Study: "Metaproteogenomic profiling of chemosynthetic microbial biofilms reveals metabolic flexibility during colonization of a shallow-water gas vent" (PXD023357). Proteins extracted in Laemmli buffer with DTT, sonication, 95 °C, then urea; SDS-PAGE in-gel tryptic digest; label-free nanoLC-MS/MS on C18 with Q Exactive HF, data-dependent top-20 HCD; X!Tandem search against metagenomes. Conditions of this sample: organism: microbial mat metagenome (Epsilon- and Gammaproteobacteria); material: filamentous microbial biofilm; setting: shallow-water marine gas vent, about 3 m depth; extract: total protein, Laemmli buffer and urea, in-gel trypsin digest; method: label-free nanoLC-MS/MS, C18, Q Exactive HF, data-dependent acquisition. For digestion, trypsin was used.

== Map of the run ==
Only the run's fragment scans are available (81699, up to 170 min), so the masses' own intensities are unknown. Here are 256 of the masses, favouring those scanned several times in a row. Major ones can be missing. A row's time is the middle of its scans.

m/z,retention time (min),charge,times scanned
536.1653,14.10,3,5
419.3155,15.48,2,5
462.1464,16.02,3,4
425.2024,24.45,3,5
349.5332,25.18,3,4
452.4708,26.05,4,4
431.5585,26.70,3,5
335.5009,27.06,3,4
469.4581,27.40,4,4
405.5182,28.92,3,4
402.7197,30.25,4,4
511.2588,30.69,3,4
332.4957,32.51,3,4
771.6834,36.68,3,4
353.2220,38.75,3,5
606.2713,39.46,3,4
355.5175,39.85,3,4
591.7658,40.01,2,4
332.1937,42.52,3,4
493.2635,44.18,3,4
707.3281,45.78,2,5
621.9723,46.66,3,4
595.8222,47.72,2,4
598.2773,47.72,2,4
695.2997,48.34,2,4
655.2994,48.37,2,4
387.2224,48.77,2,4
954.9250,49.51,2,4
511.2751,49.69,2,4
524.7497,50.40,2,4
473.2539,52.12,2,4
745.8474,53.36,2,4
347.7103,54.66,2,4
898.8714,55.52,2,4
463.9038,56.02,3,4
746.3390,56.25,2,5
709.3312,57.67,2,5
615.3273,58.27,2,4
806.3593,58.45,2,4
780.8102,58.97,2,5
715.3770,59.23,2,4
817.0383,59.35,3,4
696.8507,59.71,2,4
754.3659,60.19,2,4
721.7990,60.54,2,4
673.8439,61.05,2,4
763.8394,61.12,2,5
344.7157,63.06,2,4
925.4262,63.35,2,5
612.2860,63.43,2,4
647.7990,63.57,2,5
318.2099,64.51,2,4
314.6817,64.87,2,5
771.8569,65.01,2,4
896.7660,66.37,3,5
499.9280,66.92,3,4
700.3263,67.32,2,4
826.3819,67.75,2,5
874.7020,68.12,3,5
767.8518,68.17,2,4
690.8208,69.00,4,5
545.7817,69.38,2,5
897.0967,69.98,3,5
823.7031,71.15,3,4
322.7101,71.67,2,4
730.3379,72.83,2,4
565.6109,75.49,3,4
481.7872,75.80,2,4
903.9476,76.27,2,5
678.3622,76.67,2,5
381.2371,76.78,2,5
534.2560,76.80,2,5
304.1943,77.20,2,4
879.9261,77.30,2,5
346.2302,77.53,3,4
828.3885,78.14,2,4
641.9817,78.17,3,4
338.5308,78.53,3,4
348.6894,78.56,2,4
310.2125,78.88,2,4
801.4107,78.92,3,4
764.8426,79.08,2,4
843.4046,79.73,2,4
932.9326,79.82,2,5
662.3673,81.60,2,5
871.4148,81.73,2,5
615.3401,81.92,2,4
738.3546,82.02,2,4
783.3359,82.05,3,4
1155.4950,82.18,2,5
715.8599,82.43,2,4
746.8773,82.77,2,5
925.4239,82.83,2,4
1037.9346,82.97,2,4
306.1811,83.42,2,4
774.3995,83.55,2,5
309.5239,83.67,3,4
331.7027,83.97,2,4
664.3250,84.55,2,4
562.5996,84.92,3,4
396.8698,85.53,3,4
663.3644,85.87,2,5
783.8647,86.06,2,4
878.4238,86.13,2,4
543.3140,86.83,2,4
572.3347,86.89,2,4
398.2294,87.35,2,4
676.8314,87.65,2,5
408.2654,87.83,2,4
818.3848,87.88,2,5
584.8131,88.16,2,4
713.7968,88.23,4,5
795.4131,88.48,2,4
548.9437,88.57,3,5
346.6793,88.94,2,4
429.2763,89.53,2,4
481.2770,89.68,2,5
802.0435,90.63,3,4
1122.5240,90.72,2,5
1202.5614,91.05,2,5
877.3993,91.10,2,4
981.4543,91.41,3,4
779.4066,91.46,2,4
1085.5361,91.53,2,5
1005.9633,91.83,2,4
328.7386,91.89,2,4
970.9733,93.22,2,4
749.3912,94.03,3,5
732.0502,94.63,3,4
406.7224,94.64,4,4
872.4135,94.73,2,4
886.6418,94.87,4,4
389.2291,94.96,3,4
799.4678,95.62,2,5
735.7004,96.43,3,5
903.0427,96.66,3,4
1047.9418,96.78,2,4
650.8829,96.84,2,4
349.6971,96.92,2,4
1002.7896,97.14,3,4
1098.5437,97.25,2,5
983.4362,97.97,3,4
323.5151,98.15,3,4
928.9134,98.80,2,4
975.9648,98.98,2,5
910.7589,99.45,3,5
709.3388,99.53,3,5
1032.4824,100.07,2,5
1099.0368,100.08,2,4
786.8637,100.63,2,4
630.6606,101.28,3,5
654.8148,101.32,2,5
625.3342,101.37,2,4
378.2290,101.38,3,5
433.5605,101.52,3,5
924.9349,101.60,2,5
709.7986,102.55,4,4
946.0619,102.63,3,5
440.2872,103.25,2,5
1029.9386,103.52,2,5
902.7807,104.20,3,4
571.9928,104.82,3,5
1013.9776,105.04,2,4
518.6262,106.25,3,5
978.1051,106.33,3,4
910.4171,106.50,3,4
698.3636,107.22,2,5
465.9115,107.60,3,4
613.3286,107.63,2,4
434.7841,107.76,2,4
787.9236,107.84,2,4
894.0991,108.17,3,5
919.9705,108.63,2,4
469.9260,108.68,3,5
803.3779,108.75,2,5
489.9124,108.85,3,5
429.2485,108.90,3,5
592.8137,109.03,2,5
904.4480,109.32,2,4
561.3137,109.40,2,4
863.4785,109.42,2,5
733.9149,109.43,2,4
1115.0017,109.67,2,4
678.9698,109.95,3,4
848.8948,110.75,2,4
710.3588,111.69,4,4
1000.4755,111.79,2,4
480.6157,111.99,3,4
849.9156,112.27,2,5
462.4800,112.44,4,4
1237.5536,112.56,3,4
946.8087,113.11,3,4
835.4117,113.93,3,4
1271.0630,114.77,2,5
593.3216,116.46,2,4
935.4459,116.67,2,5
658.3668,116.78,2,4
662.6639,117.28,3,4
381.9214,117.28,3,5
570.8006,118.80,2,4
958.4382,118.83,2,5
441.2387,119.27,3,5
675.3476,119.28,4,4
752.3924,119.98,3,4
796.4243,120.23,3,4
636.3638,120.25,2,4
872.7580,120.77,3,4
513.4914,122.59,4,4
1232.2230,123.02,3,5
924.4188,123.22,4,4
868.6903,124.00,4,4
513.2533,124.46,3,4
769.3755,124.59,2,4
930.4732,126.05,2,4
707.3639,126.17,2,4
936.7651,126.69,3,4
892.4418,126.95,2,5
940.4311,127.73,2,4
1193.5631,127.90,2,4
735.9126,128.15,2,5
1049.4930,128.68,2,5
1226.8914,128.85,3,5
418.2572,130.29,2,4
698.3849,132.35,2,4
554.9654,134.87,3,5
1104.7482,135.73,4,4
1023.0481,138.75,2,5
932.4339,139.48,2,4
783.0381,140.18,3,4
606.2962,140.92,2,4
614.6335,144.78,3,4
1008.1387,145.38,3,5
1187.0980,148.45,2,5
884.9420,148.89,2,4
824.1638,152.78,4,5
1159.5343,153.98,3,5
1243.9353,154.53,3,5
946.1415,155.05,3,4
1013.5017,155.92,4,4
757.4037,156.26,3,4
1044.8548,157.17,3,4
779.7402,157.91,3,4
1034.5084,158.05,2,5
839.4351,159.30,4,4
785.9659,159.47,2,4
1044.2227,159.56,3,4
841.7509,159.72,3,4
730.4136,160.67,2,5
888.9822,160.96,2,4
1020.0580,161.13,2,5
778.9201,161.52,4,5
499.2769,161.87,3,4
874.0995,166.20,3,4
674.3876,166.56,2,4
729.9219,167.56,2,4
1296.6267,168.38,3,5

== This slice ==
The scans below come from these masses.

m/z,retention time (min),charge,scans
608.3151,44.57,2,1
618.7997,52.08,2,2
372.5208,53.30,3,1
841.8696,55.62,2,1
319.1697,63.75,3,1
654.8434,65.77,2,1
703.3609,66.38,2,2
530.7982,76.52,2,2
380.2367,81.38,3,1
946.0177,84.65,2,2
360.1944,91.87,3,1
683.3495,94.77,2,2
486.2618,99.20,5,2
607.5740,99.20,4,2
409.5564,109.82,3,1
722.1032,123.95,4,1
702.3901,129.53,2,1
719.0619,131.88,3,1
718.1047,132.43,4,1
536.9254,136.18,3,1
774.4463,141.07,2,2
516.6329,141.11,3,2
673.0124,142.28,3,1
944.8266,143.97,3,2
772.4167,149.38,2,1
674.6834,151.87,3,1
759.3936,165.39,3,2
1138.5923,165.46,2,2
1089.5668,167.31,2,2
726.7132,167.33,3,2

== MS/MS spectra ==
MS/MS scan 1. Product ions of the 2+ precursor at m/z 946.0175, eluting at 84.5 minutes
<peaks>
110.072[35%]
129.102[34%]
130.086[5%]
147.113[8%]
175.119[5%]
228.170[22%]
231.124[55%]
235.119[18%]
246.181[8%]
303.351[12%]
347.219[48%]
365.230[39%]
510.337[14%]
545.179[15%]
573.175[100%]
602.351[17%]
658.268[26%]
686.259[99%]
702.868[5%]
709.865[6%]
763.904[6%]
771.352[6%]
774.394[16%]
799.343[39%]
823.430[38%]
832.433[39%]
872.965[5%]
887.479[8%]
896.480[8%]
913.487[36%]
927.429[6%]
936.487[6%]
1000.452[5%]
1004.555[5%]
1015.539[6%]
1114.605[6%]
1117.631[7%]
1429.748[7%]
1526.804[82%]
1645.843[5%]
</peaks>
Assignment: VKHPSE[Methyl]IVNVGDEINVK
How sure: 0.40
Runners-up: VKHPSEIVNVGD[Methyl]EINVK (prob. 0.05); anything else (prob. 0.55)
The fragments leave the site open.
Explained peaks under the best match: y14 = 1526.804; b3-H2O = 347.219; b3 = 365.230; y15++ = 832.433; b15++ = 823.430; H immonium = 110.072; y1-H2O = 129.102; b2 = 228.170; internal HP = 235.119; y5 = 602.351; y7 = 774.394; y16-H2O++ = 887.479; y2 = 246.181; y1 = 147.113; y16++ = 896.480; y13 = 1429.748; b10 = 1117.631; y14++ = 763.904; b13++ = 709.865; b16++ = 872.965; y1-NH3 = 130.086; b15 = 1645.843

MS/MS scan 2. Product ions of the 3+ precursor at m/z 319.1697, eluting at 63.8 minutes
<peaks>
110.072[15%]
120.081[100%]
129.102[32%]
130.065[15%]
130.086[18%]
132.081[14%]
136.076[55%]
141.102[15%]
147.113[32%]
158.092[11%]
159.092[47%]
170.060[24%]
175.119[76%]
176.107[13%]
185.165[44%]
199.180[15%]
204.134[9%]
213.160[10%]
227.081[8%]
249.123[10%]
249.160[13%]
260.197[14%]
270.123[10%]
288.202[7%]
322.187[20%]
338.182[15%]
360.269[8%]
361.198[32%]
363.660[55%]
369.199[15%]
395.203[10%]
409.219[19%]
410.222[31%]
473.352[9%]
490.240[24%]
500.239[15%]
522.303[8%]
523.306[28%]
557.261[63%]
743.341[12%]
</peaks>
Assignment: VIWGMGHR
How sure: 0.99
Runners-up: none
Explained peaks: y1 = 175.119; y5 = 557.261; y6-NH3++ = 363.660; W immonium = 159.092; a2 = 185.165; H immonium = 110.072; y4 = 500.239; y3 = 369.199; y6 = 743.341; y1-NH3 = 158.092; b2 = 213.160

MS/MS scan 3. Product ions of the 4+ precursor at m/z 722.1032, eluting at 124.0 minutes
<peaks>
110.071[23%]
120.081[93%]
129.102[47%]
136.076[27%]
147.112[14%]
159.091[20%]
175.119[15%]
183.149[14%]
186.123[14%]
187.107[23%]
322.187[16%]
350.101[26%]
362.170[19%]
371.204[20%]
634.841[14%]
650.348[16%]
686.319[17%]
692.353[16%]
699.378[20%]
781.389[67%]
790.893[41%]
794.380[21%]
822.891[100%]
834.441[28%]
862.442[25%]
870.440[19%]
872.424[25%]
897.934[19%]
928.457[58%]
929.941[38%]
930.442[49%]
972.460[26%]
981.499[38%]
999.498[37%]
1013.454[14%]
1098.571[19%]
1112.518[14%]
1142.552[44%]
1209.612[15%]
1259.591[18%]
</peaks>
Assignment: KITSYGMFVDVGGM[Oxidation]DGLVHYSQISHK
How sure: 0.99
Runners-up: none
Explained peaks: y15++ = 822.891; F immonium = 120.081; b7 = 781.389; b8 = 928.457; y17++ iso1 = 930.442; y1-H2O = 129.102; b10 = 1142.552; y15-CH4SO++ = 790.893; y17++ = 929.941; y8 = 999.498; Y immonium = 136.076; y16++ = 872.424; y7 = 862.442; H immonium = 110.071; y14++ = 794.380; y3 = 371.204; y6 = 699.378; y9 = 1098.571; y17-CH4SO++ = 897.934; internal FVD = 362.170; b6 = 650.348; y12++ = 692.353; y1 = 147.112; y11++ = 634.841

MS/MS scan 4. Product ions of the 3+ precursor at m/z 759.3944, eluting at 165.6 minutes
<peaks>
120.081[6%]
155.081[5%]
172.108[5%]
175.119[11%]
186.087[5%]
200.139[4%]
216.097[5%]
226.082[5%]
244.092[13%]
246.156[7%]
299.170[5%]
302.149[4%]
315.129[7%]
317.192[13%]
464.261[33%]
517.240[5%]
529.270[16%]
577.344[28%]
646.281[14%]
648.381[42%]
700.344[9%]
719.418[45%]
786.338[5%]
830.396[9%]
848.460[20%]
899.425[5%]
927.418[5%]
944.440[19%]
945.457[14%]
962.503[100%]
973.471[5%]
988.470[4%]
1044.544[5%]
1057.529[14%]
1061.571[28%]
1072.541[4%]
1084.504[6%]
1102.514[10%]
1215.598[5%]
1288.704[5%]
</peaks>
Assignment: unidentified

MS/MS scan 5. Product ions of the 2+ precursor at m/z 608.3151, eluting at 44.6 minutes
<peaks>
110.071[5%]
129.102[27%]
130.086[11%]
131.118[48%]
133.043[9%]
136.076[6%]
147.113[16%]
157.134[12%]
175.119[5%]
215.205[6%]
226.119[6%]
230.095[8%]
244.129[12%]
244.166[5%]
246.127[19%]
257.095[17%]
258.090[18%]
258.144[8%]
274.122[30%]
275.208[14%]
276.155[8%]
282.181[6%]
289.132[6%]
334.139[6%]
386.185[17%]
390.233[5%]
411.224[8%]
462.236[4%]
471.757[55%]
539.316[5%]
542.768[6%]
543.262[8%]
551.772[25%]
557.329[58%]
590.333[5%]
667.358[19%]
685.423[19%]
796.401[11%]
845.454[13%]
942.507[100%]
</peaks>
Assignment: IC[Carbamidomethyl]PC[Carbamidomethyl]KPAIEK
How sure: 0.99
Runners-up: none
Explained peaks: y8 = 942.507; y5 = 557.329; y8++ = 471.757; b2 = 274.122; y1-H2O = 129.102; y9++ = 551.772; a2 = 246.127; internal PC[Carbamidomethyl]KPAI = 667.358; y6 = 685.423; internal C[Carbamidomethyl]P = 258.090; internal PC[Carbamidomethyl]K = 386.185; y1 = 147.113; y7 = 845.454; y1-NH3 = 130.086; C(cam) immonium = 133.043; y9-NH3++ = 543.262; y2-H2O = 258.144; internal C[Carbamidomethyl]P-CO = 230.095; internal PAIE = 411.224; y2 = 276.155; internal C[Carbamidomethyl]K = 289.132; internal PAI = 282.181; y9-H2O++ = 542.768; y5-H2O = 539.316

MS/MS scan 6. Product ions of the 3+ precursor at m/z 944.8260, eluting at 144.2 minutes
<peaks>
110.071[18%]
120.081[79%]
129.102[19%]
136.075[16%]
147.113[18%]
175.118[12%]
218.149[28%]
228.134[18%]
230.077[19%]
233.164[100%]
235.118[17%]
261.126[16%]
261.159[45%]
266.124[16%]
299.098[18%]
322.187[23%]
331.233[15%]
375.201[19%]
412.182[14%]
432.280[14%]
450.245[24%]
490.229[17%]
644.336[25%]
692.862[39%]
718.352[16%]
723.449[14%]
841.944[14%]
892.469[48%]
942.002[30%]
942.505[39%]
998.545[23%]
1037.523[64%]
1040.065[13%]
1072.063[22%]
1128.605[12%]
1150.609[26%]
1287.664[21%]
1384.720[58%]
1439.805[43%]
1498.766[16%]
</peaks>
Assignment: FLNDSLM[Oxidation]LVTALNPHIGYENAATIAK
How sure: 0.99
Runners-up: none
Explained peaks: a2 = 233.164; F immonium = 120.081; y10 = 1037.523; y13 = 1384.720; y17++ = 892.469; b2 = 261.159; y13++ = 692.862; y18++ iso1 = 942.505; y18++ = 942.002; y2 = 218.149; y11 = 1150.609; y12++ = 644.336; y19++ = 998.545; y20++ = 1072.063; y12 = 1287.664; b3 = 375.201; y1-H2O = 129.102; internal ND = 230.077; H immonium = 110.071; y1 = 147.113; internal LN = 228.134; internal PH = 235.118; b4 = 490.229; y14 = 1498.766; internal LM[Oxidation] = 261.126; Y immonium = 136.075; y3 = 331.233; y4 = 432.280; y20-CH4SO++ = 1040.065; y21++ = 1128.605

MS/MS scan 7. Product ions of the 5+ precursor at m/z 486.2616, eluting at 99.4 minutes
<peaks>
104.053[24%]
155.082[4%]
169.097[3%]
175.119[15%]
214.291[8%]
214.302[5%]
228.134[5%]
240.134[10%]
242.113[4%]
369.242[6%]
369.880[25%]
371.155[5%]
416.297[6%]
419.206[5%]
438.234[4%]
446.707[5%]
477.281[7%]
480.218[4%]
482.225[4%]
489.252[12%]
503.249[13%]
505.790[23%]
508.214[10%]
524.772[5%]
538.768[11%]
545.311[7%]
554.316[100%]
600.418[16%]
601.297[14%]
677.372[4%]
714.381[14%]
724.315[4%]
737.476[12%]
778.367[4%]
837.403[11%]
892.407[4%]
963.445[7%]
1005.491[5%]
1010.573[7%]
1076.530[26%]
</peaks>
Assignment: INAVAHAC[Carbamidomethyl]PAALMPGSEHLALKR
How sure: 0.99
Runners-up: none
Explained peaks: y10++ = 554.316; b11 = 1076.530; y10+++ = 369.880; M immonium = 104.053; y9++ = 505.790; y5 = 600.418; y1 = 175.119; b10++ = 503.249; y6 = 737.476; b8 = 837.403; b11++ = 538.768; internal PGSEH = 508.214; internal PAA = 240.134; y8++ = 477.281; y10-H2O++ = 545.311; y9 = 1010.573; y6++ = 369.242; y3 = 416.297; b8++ = 419.206; internal PGSE = 371.155; b10 = 1005.491; b2 = 228.134; internal PG = 155.082; internal PGS = 242.113; b7 = 677.372; internal PA = 169.097

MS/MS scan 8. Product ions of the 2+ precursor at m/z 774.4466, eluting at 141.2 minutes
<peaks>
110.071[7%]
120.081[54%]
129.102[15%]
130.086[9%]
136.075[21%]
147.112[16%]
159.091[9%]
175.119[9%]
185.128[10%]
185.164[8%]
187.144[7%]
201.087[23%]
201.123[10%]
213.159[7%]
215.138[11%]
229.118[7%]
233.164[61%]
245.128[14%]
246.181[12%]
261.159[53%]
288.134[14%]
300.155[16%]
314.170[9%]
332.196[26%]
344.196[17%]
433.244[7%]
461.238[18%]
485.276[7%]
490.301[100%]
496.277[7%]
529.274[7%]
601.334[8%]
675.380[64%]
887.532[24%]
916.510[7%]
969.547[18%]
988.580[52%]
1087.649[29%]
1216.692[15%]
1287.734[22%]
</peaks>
Assignment: FLGEITLVGQPFVK
How sure: 0.99
Runners-up: none
Explained peaks: y4 = 490.301; y6 = 675.380; a2 = 233.164; F immonium = 120.081; b2 = 261.159; y9 = 988.580; y8 = 887.532; y12 = 1287.734; internal PFV = 344.196; internal LGE = 300.155; y1 = 147.112; y1-H2O = 129.102; internal PF = 245.128; y2 = 246.181; internal IT = 215.138; y1-NH3 = 130.086; internal LV-CO = 185.164; y5-NH3 = 601.334; internal IT-CO = 187.144; internal LV = 213.159

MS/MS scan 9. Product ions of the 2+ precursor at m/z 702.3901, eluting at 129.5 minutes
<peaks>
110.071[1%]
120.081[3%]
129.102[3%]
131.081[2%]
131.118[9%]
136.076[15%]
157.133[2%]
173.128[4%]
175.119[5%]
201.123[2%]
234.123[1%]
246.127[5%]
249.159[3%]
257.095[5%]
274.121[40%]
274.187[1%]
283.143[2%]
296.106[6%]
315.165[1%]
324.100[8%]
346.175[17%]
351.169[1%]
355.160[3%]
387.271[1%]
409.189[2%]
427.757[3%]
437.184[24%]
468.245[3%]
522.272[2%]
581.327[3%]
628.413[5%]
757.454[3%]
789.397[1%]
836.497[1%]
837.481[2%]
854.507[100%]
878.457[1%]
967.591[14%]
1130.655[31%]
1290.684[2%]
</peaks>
Assignment: IC[Carbamidomethyl]YIPEQIIVR
How sure: 0.99
Runners-up: none
Explained peaks: y7 = 854.507; b2 = 274.121; y9 = 1130.655; b3 = 437.184; Y immonium = 136.076; y8 = 967.591; internal C[Carbamidomethyl]Y = 324.100; internal C[Carbamidomethyl]Y-CO = 296.106; y5 = 628.413; a2 = 246.127; y1 = 175.119; y7++ = 427.757; internal PEQ = 355.160; internal IPEQ = 468.245; y6 = 757.454; internal PEQII = 581.327; y7-NH3 = 837.481; y10 = 1290.684; a3 = 409.189; y2 = 274.187; y3 = 387.271; y7-H2O = 836.497

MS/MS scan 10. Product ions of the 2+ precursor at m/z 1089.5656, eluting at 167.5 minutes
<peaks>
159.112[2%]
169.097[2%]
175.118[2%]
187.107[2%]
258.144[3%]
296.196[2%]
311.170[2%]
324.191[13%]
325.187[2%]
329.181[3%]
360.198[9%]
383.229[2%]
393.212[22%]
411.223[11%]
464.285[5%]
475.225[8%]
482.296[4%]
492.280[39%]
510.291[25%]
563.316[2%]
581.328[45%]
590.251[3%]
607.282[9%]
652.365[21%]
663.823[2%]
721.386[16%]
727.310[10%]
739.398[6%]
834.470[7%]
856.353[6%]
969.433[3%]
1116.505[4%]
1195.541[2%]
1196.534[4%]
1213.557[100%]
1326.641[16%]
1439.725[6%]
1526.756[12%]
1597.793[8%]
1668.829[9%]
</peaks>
Assignment: [Gln->pyro-Glu]-QIVSVAASLIPFLEHDDANR
How sure: 0.99
Runners-up: none
Explained peaks: y10 = 1213.557; b6 = 581.328; b5-H2O = 492.280; b5 = 510.291; b4-H2O = 393.212; b7 = 652.365; y11 = 1326.641; b8-H2O = 721.386; b3 = 324.191; y13 = 1526.756; b4 = 411.223; y6 = 727.310; y10++ = 607.282; y3 = 360.198; y15 = 1668.829; y4 = 475.225; y14 = 1597.793; b9-H2O = 834.470; y12 = 1439.725; b8 = 739.398; y7 = 856.353; y10-NH3 = 1196.534; a5 = 482.296; y9 = 1116.505; y8 = 969.433; internal SVAA = 329.181; y5 = 590.251; internal SVA = 258.144; y11++ = 663.823; a3 = 296.196; internal VS = 187.107; internal VS-H2O = 169.097; internal VS-CO = 159.112; b6-H2O = 563.316; y10-H2O = 1195.541; y1 = 175.118; a4 = 383.229

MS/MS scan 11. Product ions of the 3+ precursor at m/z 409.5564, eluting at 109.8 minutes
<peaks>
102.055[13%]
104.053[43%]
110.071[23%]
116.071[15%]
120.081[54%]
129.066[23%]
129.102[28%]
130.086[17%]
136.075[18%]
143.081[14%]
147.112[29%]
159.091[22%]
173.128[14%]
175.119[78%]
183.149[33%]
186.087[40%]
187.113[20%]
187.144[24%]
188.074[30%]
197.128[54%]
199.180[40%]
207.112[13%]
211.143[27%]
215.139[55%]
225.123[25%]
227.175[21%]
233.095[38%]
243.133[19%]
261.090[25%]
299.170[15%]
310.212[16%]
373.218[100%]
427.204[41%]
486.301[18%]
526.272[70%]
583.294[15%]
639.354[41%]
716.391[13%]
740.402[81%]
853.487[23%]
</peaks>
Assignment: MELLTIVHDR
How sure: 0.99
Runners-up: none
Explained peaks: y6 = 740.402; y1 = 175.119; y4 = 526.272; M immonium = 104.053; y5 = 639.354; y3 = 427.204; a2 = 233.095; b2 = 261.090; y7 = 853.487; H immonium = 110.071; E immonium = 102.055

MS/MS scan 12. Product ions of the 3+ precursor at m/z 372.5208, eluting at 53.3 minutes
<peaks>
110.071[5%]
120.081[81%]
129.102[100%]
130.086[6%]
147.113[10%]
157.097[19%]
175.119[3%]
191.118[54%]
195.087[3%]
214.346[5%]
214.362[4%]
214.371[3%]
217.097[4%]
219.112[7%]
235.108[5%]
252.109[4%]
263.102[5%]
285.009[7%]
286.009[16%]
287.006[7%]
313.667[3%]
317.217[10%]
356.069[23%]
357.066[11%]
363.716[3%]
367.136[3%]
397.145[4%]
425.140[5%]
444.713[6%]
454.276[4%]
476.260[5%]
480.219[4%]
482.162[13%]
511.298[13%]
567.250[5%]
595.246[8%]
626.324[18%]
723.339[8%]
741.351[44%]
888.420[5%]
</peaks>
Assignment: GVAFDDGHGIK
How sure: 0.99
Runners-up: none
Explained peaks: a2 = 129.102; F immonium = 120.081; internal AF-CO = 191.118; y7 = 741.351; b2 = 157.097; y6 = 626.324; y5 = 511.298; y1 = 147.113; y3 = 317.217; y7-H2O = 723.339; internal AF = 219.112; y1-NH3 = 130.086; y8++ = 444.713; internal FD = 263.102; internal DDGH = 425.140; internal FD-CO = 235.108; H immonium = 110.071; y8 = 888.420; y4 = 454.276; internal GHG = 252.109; internal DGHG = 367.136; internal GH = 195.087; y6++ = 313.667

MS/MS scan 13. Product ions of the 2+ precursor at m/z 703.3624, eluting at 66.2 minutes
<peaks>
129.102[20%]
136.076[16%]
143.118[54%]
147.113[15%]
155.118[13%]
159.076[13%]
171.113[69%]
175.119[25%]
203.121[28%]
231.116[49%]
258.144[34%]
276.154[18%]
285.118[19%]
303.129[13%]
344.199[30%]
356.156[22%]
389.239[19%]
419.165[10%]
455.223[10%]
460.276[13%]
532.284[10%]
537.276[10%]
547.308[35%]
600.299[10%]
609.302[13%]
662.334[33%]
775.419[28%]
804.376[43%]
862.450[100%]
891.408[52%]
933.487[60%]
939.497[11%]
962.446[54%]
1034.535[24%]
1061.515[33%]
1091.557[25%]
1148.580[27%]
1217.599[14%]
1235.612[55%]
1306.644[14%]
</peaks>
Assignment: VASGGTASLDSAIEK
How sure: 0.99
Runners-up: none
Explained peaks: y8 = 862.450; b2 = 171.113; y9 = 933.487; y13 = 1235.612; a2 = 143.118; y5 = 547.308; b3 = 258.144; y6 = 662.334; y7 = 775.419; y12 = 1148.580; y11 = 1091.557; y10 = 1034.535; y1-H2O = 129.102; y3 = 389.239; y2 = 276.154; y1 = 147.113; y14 = 1306.644; y13-H2O = 1217.599; internal AS = 159.076; y13-H2O++ = 609.302; internal SGGT = 303.129; y4 = 460.276; y11-H2O++ = 537.276; b6-H2O = 455.223

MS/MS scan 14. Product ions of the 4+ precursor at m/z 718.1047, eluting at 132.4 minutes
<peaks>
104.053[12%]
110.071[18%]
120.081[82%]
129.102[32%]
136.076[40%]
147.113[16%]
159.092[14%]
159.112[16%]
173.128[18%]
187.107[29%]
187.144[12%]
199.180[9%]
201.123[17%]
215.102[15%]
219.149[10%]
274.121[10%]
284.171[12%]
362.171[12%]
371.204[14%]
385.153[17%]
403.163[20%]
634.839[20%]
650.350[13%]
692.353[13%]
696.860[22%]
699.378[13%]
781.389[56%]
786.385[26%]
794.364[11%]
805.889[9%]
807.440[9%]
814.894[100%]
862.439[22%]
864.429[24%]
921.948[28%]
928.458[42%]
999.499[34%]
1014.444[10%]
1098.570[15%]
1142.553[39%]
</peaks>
Compared with scan 3, this peptide measures about 15.99 Da lighter. Recurring here: that scan's y1, y3, y6, y7, y8, y9, y11++ and y12++. Shifted by that mass, divided by the ion's charge: scan 3's y14++ to 786.385, y15++ to 814.894, y16++ to 864.429, y17++ to 921.948.
Assignment: KITSYGMFVDVGGMDGLVHYSQISHK
How sure: 0.99
Runners-up: none
Explained peaks: y15++ = 814.894; F immonium = 120.081; b7 = 781.389; b8 = 928.458; Y immonium = 136.076; b10 = 1142.553; y8 = 999.499; y1-H2O = 129.102; internal VD-CO = 187.107; y17++ = 921.948; y14++ = 786.385; y16++ = 864.429; y7 = 862.439; y11++ = 634.839; internal IS-CO = 173.128; H immonium = 110.071; internal IS = 201.123; y1 = 147.113; y9 = 1098.570; internal VD = 215.102; y3 = 371.204; b6 = 650.350; y6 = 699.378; y12++ = 692.353; internal FVD = 362.171; y2 = 284.171; M immonium = 104.053; y15-H2O++ = 805.889

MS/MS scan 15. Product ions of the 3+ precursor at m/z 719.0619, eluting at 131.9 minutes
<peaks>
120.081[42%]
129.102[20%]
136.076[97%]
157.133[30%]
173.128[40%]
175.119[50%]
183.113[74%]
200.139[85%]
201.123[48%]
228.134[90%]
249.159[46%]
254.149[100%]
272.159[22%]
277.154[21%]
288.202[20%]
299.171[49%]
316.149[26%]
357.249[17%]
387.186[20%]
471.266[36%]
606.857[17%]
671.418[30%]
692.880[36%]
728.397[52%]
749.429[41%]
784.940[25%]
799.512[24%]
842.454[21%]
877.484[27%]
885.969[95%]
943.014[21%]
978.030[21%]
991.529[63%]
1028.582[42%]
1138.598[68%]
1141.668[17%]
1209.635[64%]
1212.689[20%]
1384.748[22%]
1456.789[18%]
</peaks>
Assignment: not identified

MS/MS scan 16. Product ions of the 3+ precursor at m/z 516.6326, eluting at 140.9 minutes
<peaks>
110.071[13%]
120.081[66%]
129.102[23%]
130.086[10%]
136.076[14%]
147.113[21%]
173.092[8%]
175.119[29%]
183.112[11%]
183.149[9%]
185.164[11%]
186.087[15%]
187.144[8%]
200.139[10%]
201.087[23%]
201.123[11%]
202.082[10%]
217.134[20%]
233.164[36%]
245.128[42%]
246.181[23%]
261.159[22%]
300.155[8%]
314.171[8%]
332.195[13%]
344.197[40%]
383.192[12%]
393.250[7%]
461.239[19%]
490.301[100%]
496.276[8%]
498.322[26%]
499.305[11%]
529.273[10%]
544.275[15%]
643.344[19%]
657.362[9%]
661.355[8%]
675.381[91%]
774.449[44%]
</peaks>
The same neutral mass as scan 8, at another charge and at about the same time. Recurring here: that scan's b2, y1, y2, y4 and y6.
Assignment: FLGEITLVGQPFVK
How sure: 0.99
Runners-up: none
Explained peaks: y4 = 490.301; y6 = 675.381; F immonium = 120.081; precursor++ = 774.449; internal PF = 245.128; internal PFV = 344.197; a2 = 233.164; y2 = 246.181; y1-H2O = 129.102; b2 = 261.159; y1 = 147.113; internal PF-CO = 217.134; b6-H2O = 643.344; internal GQ = 186.087; y1-NH3 = 130.086; b6 = 661.355; internal LGE = 300.155; y3 = 393.250

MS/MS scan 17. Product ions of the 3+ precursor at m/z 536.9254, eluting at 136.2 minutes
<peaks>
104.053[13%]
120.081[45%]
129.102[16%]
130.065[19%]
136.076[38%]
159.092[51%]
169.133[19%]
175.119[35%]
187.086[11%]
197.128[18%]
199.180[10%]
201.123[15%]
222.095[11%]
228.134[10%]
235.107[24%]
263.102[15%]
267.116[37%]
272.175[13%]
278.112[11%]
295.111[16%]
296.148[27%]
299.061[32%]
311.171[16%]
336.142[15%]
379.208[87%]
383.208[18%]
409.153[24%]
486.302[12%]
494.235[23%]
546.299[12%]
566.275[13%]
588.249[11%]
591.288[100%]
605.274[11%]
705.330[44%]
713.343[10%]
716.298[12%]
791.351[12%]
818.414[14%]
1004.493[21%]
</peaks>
Assignment: MYNPVWINPDGFR
How sure: 0.99
Runners-up: none
Explained peaks: y5 = 591.288; y3 = 379.208; W immonium = 159.092; F immonium = 120.081; y6 = 705.330; Y immonium = 136.076; a2 = 267.116; y1 = 175.119; y5++ = 296.148; b3 = 409.153; y4 = 494.235; y8 = 1004.493; internal PV-CO = 169.133; internal PVW = 383.208; internal PV = 197.128; b2 = 295.111; internal NPV = 311.171; y7 = 818.414; M immonium = 104.053; b6 = 791.351; b5-NH3 = 588.249; internal YN = 278.112; b5 = 605.274; internal IN = 228.134

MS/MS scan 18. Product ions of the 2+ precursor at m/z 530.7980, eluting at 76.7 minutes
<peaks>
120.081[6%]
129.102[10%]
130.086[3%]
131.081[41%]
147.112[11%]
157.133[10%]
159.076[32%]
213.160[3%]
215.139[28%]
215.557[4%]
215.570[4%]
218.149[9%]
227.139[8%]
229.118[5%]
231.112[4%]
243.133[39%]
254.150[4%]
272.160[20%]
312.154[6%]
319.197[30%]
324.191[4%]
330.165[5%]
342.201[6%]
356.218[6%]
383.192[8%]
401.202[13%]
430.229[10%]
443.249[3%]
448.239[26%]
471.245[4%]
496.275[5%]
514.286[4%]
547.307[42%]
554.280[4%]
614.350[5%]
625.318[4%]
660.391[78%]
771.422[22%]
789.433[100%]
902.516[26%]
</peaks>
Assignment: SALEIVETAK
How sure: 0.99
Runners-up: none
Explained peaks: y7 = 789.433; y6 = 660.391; y5 = 547.307; a2 = 131.081; internal LE = 243.133; b2 = 159.076; y3 = 319.197; internal LE-CO = 215.139; y4 = 448.239; y8 = 902.516; y7-H2O = 771.422; b3 = 272.160; b4 = 401.202; y1 = 147.112; y1-H2O = 129.102; y4-H2O = 430.229; y2 = 218.149; b4-H2O = 383.192; internal EIV = 342.201; internal LEI = 356.218; internal VET-H2O = 312.154; b5-H2O = 496.275; internal VE = 229.118; internal VET = 330.165; b5 = 514.286; internal EIVE = 471.245; b3-H2O = 254.150; internal EIV-H2O = 324.191; y1-NH3 = 130.086; y8-NH3++ = 443.249; internal IV = 213.160

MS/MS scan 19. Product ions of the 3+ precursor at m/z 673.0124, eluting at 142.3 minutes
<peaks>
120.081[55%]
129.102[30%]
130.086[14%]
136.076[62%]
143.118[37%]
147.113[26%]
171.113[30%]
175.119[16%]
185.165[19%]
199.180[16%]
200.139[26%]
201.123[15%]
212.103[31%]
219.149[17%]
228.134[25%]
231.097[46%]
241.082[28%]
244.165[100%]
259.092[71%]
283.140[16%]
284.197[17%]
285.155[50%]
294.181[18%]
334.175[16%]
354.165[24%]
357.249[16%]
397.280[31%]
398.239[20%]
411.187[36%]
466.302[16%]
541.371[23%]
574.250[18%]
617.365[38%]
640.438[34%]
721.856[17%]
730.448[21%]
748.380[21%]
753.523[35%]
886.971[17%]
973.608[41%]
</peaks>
Assignment: GLNLLPNADDFVGM[Oxidation]HIFK
How sure: 0.90
Runners-up: none
Explained peaks: F immonium = 120.081; b3 = 285.155; a2 = 143.118; b2 = 171.113; y1-H2O = 129.102; y1 = 147.113; y6 = 748.380; b4 = 398.239; y2 = 294.181; internal PNA = 283.140; y1-NH3 = 130.086

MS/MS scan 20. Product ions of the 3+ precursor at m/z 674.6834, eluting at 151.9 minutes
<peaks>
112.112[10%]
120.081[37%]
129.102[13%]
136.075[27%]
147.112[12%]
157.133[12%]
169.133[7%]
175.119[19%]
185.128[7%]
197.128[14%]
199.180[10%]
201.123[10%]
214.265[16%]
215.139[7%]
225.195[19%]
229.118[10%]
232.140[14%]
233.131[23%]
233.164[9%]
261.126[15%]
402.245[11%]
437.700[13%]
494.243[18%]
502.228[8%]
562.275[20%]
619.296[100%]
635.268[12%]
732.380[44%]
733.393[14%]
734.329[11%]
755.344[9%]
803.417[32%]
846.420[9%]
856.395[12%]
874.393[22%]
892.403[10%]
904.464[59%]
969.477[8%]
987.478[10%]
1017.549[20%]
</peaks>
Assignment: M[Oxidation]LSSAEVGTLITALGC[Carbamidomethyl]GIGR
How sure: 0.99
Runners-up: none
Explained peaks: y6 = 619.296; y9 = 904.464; y7 = 732.380; y8 = 803.417; a2 = 233.131; b9-H2O = 874.393; y10 = 1017.549; y5 = 562.275; y1 = 175.119; b2 = 261.126; y2 = 232.140; b2-CH4SO = 197.128; internal AL-CO = 157.133; b6 = 635.268; y4 = 402.245; b9 = 892.403; internal LS = 201.123; internal EV = 229.118; b10-H2O = 987.478; internal AL = 185.128; internal TL = 215.139

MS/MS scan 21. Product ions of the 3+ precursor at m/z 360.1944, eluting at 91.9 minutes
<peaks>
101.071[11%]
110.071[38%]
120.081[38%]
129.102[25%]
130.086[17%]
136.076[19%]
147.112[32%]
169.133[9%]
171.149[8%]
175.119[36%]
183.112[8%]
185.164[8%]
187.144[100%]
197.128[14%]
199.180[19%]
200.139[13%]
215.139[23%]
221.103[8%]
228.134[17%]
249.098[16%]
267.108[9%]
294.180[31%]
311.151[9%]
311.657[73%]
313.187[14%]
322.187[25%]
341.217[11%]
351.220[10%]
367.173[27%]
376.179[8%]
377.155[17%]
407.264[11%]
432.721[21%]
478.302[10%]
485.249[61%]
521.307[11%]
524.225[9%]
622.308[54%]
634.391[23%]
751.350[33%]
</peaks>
Assignment: TLLEHYFR
How sure: 0.99
Runners-up: none
Explained peaks: a2 = 187.144; y4++ = 311.657; y3 = 485.249; y4 = 622.308; H immonium = 110.071; F immonium = 120.081; y1 = 175.119; y5 = 751.350; y5-H2O++ = 367.173; y2 = 322.187; b2 = 215.139; y6++ = 432.721; Y immonium = 136.076; internal EH-H2O = 249.098; b2-H2O = 197.128; internal EH = 267.108; y5++ = 376.179

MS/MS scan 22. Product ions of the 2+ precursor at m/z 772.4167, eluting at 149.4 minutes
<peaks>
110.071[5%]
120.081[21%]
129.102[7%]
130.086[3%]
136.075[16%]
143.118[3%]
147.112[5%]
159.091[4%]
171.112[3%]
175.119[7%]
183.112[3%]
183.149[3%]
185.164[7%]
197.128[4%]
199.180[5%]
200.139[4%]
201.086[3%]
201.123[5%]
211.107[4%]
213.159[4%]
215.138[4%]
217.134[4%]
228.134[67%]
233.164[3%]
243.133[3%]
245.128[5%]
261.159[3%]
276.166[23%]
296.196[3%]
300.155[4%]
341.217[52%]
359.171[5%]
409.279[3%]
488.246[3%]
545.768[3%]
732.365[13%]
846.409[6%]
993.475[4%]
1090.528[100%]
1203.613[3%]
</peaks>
Assignment: INLIPFNPFPDTR
How sure: 0.99
Runners-up: none
Explained peaks: y9 = 1090.528; b2 = 228.134; b3 = 341.217; y2 = 276.166; F immonium = 120.081; y6 = 732.365; y1 = 175.119; y7 = 846.409; internal PFN = 359.171; internal PF = 245.128; y8 = 993.475; a2 = 200.139; internal PF-CO = 217.134; b2-NH3 = 211.107; y10 = 1203.613; y4 = 488.246; y9++ = 545.768

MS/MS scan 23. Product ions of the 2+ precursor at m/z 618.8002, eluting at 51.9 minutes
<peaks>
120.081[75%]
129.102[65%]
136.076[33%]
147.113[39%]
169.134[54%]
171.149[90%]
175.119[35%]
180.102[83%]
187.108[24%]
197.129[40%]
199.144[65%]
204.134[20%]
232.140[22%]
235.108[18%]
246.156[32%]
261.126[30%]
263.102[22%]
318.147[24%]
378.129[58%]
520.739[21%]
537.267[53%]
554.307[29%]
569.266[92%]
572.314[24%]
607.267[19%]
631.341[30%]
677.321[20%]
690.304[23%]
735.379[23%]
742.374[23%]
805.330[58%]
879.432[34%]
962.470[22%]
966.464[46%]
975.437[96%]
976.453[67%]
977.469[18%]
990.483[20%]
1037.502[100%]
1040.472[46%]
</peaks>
Assignment: FDDVQGVQEAK selected as M+1
How sure: 0.80
Runners-up: anything else (prob. 0.20)
Explained peaks: F immonium = 120.081; y1-H2O = 129.102; b3 = 378.129; y1 = 147.113; y6 = 631.341; y7-NH3 = 742.374; b2 = 263.102; a2 = 235.108

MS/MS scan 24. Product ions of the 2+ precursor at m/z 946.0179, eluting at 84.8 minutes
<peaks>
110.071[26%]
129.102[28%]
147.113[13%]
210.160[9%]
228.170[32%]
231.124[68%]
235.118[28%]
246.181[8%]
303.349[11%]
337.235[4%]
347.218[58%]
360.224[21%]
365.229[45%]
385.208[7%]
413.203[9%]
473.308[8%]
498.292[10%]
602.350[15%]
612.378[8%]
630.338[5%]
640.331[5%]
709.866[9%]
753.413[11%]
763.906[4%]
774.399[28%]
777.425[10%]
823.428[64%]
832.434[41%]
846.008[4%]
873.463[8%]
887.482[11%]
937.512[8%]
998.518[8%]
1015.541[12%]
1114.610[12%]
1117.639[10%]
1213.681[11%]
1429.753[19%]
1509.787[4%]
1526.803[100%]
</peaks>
Assignment: VKHPSE[Methyl]IVNVGDEINVK
How sure: 0.35
Runners-up: anything else (prob. 0.65)
Explained peaks: y14 = 1526.803; b15++ = 823.428; b3-H2O = 347.218; b3 = 365.229; y15++ = 832.434; b2 = 228.170; y1-H2O = 129.102; y7 = 774.399; internal HP = 235.118; H immonium = 110.071; y3 = 360.224; y13 = 1429.753; y5 = 602.350; y1 = 147.113; b10 = 1117.639; b2-H2O = 210.160; b13++ = 709.866; y2 = 246.181; y4 = 473.308; y8 = 873.463; precursor-NH3++ = 937.512; y14++ = 763.906; a3 = 337.235; y14-NH3 = 1509.787

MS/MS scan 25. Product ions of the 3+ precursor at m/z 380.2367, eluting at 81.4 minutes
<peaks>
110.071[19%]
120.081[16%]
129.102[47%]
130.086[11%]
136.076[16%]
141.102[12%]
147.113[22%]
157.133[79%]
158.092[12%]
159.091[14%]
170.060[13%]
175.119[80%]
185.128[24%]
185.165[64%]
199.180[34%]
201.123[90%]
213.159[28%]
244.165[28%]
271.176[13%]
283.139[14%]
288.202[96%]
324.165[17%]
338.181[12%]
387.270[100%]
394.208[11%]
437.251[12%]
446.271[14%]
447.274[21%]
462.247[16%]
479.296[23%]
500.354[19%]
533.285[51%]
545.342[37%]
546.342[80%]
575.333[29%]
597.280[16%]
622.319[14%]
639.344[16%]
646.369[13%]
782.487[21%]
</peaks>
Assignment: KLDPGQLVLR
How sure: 0.99
Runners-up: none
Explained peaks: y3 = 387.270; y2 = 288.202; y1 = 175.119; y7 = 782.487; y4 = 500.354; b6 = 639.344; internal PGQ = 283.139; b6-NH3 = 622.319; y2-NH3 = 271.176; y1-NH3 = 158.092

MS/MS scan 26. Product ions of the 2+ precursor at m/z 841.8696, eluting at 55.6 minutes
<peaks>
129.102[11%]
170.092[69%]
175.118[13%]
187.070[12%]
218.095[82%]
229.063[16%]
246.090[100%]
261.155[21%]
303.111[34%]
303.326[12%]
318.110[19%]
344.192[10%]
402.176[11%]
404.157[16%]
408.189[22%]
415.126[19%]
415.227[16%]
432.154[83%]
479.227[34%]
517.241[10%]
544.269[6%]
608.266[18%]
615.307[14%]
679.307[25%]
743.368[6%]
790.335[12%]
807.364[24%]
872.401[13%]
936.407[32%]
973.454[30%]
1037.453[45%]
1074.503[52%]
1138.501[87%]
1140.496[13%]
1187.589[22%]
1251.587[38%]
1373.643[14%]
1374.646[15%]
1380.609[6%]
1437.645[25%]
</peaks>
Assignment: NMGEITTEQAESMGGK
How sure: 0.99
Runners-up: none
Explained peaks: b2 = 246.090; y11 = 1138.501; b4 = 432.154; a2 = 218.095; y10 = 1037.453; y12 = 1251.587; b3 = 303.111; y5 = 479.227; y9 = 936.407; y14 = 1437.645; y7 = 679.307; y8 = 807.364; y3 = 261.155; b4-NH3 = 415.126; internal MGE = 318.110; y6 = 608.266; b2-NH3 = 229.063; a4 = 404.157; y8-NH3 = 790.335; internal GE = 187.070; y1-H2O = 129.102

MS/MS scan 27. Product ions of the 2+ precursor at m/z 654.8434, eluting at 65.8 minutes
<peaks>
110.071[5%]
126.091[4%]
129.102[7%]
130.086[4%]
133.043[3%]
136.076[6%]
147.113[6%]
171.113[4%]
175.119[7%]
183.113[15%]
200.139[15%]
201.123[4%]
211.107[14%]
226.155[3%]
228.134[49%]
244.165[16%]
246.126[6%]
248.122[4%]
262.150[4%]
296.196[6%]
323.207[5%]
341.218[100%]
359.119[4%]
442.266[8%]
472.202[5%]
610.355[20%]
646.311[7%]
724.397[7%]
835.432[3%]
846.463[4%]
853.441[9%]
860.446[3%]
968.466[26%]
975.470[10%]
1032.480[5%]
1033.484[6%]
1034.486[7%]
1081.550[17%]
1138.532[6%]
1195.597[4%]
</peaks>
Assignment: LNIDENPATPPK
How sure: 0.99
Runners-up: none
Explained peaks: b3 = 341.218; b2 = 228.134; b9 = 968.466; y6 = 610.355; y10 = 1081.550; y2 = 244.165; a2 = 200.139; b2-NH3 = 211.107; y8 = 853.441; y4 = 442.266; y1-H2O = 129.102; y7 = 724.397; y1 = 147.113; b3-H2O = 323.207; internal NIDE = 472.202; y11 = 1195.597; internal DEN = 359.119; y1-NH3 = 130.086; y2-H2O = 226.155; y8-H2O = 835.432

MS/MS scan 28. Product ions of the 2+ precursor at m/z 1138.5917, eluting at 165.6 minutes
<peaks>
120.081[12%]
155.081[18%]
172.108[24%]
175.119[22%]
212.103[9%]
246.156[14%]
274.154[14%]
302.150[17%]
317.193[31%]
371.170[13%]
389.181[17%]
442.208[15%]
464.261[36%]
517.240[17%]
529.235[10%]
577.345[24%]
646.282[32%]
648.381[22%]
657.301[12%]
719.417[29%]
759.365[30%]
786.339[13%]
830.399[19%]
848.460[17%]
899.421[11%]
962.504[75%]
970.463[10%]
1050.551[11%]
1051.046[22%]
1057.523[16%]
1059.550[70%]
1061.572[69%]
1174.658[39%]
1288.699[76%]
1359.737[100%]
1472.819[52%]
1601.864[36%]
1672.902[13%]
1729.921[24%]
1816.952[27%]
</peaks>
Assignment: no confident match

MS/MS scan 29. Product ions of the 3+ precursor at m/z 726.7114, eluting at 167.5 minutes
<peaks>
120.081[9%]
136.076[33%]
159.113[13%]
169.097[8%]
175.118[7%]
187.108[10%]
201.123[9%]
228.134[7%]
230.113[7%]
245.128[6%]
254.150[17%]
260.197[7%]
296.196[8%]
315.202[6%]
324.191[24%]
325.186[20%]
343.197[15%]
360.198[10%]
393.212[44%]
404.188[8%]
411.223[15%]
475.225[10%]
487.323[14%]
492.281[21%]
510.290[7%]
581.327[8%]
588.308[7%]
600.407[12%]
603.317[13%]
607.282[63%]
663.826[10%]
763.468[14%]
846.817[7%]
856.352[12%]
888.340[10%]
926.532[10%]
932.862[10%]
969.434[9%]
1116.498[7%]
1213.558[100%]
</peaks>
Same neutral mass as scan 10, in a different charge state and at about the same time. Recurring here: that scan's y3, y4, y7, y8, y9, y10, y10++ and y11++.
Assignment: [Gln->pyro-Glu]-QIVSVAASLIPFLEHDDANR
How sure: 0.99
Runners-up: none
Explained peaks: y10 = 1213.558; y10++ = 607.282; b4-H2O = 393.212; b3 = 324.191; b5-H2O = 492.281; internal AASL = 343.197; b4 = 411.223; internal VS-CO = 159.113; y7 = 856.352; internal VS = 187.108; y11++ = 663.826; y3 = 360.198; y4 = 475.225; F immonium = 120.081; internal SL = 201.123; y8 = 969.434; internal VS-H2O = 169.097; a3 = 296.196; b6 = 581.327; internal AAS = 230.113; y1 = 175.118; y9 = 1116.498; b5 = 510.290; internal PF = 245.128

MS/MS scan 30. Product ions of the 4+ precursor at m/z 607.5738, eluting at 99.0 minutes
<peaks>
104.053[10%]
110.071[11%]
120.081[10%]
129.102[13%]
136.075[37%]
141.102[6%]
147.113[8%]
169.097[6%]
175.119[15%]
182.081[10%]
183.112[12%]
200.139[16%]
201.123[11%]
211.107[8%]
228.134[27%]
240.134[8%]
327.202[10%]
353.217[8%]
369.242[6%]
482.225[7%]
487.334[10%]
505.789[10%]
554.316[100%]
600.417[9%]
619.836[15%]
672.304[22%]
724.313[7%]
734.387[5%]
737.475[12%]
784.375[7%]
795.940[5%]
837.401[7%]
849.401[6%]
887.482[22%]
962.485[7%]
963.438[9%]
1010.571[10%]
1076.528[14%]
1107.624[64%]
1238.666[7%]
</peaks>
Same neutral mass as scan 7, at another charge and at about the same time. The peaks in common include that scan's b11, y1, y5, y6, y6++, y9, y9++ and y10++.
Assignment: INAVAHAC[Carbamidomethyl]PAALMPGSEHLALKR
How sure: 0.90
Runners-up: none
Explained peaks: y10++ = 554.316; y10 = 1107.624; b2 = 228.134; a2 = 200.139; y1 = 175.119; y11++ = 619.836; b11 = 1076.528; y6 = 737.475; H immonium = 110.071; y4 = 487.334; M immonium = 104.053; y9++ = 505.789; y9 = 1010.571; y5 = 600.417; internal PAA = 240.134; internal PAAL = 353.217; b2-NH3 = 211.107; b8 = 837.401; y11 = 1238.666; internal PA = 169.097; internal PA-CO = 141.102; y6++ = 369.242; y15++ = 795.940

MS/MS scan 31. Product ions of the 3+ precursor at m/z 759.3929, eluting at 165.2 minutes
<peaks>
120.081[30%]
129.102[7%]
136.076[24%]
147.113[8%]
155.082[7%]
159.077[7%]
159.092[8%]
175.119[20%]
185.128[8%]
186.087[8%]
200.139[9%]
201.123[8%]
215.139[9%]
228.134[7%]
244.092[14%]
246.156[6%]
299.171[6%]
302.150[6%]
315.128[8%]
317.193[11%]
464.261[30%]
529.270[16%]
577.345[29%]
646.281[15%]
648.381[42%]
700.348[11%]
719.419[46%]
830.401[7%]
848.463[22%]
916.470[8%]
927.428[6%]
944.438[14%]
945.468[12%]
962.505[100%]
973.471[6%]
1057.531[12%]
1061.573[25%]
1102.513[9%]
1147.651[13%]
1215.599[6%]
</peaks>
Assignment: no confident match

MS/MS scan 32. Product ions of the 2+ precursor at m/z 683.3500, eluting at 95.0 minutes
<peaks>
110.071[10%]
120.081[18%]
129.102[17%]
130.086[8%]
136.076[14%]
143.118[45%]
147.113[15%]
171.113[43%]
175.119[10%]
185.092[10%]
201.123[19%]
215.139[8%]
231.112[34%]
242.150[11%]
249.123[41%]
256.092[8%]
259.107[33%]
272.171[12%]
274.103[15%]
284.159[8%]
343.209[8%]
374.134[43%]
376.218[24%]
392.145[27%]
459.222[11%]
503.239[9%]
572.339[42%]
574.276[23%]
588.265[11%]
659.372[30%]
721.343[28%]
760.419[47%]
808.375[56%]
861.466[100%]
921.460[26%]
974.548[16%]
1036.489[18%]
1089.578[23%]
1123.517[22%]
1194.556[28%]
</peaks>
Assignment: EFDITTSPVSAAK
How sure: 0.99
Runners-up: none
Explained peaks: y9 = 861.466; y8 = 760.419; b3-H2O = 374.134; y6 = 572.339; a2 = 249.123; b2-H2O = 259.107; y7 = 659.372; b3 = 392.145; y4 = 376.218; y11 = 1089.578; y2-NH3 = 201.123; F immonium = 120.081; y1-H2O = 129.102; y10 = 974.548; y1 = 147.113; b5-H2O = 588.265; internal SP = 185.092; internal IT = 215.139; internal SPV = 284.159; y1-NH3 = 130.086

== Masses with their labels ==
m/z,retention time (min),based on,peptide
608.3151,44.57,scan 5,IC[Carbamidomethyl]PC[Carbamidomethyl]KPAIEK
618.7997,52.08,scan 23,FDDVQGVQEAK selected as M+1 (uncertain)
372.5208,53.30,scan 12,GVAFDDGHGIK
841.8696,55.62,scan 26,NMGEITTEQAESMGGK
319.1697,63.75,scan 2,VIWGMGHR
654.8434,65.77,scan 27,LNIDENPATPPK
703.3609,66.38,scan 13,VASGGTASLDSAIEK
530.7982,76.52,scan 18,SALEIVETAK
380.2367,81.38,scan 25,KLDPGQLVLR
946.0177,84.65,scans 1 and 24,VKHPSE[Methyl]IVNVGDEINVK (only a guess)
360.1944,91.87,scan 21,TLLEHYFR
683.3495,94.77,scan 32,EFDITTSPVSAAK
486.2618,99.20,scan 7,INAVAHAC[Carbamidomethyl]PAALMPGSEHLALKR
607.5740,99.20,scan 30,INAVAHAC[Carbamidomethyl]PAALMPGSEHLALKR
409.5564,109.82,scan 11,MELLTIVHDR
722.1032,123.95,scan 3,KITSYGMFVDVGGM[Oxidation]DGLVHYSQISHK
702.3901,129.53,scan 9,IC[Carbamidomethyl]YIPEQIIVR
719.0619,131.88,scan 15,unknown
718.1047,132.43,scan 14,KITSYGMFVDVGGMDGLVHYSQISHK
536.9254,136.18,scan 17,MYNPVWINPDGFR
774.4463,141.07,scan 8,FLGEITLVGQPFVK
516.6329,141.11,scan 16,FLGEITLVGQPFVK
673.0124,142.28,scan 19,GLNLLPNADDFVGM[Oxidation]HIFK
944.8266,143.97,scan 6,FLNDSLM[Oxidation]LVTALNPHIGYENAATIAK
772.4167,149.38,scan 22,INLIPFNPFPDTR
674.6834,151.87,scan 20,M[Oxidation]LSSAEVGTLITALGC[Carbamidomethyl]GIGR
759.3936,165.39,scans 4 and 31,unknown
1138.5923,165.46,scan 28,unknown
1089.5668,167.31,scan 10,[Gln->pyro-Glu]-QIVSVAASLIPFLEHDDANR
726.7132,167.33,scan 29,[Gln->pyro-Glu]-QIVSVAASLIPFLEHDDANR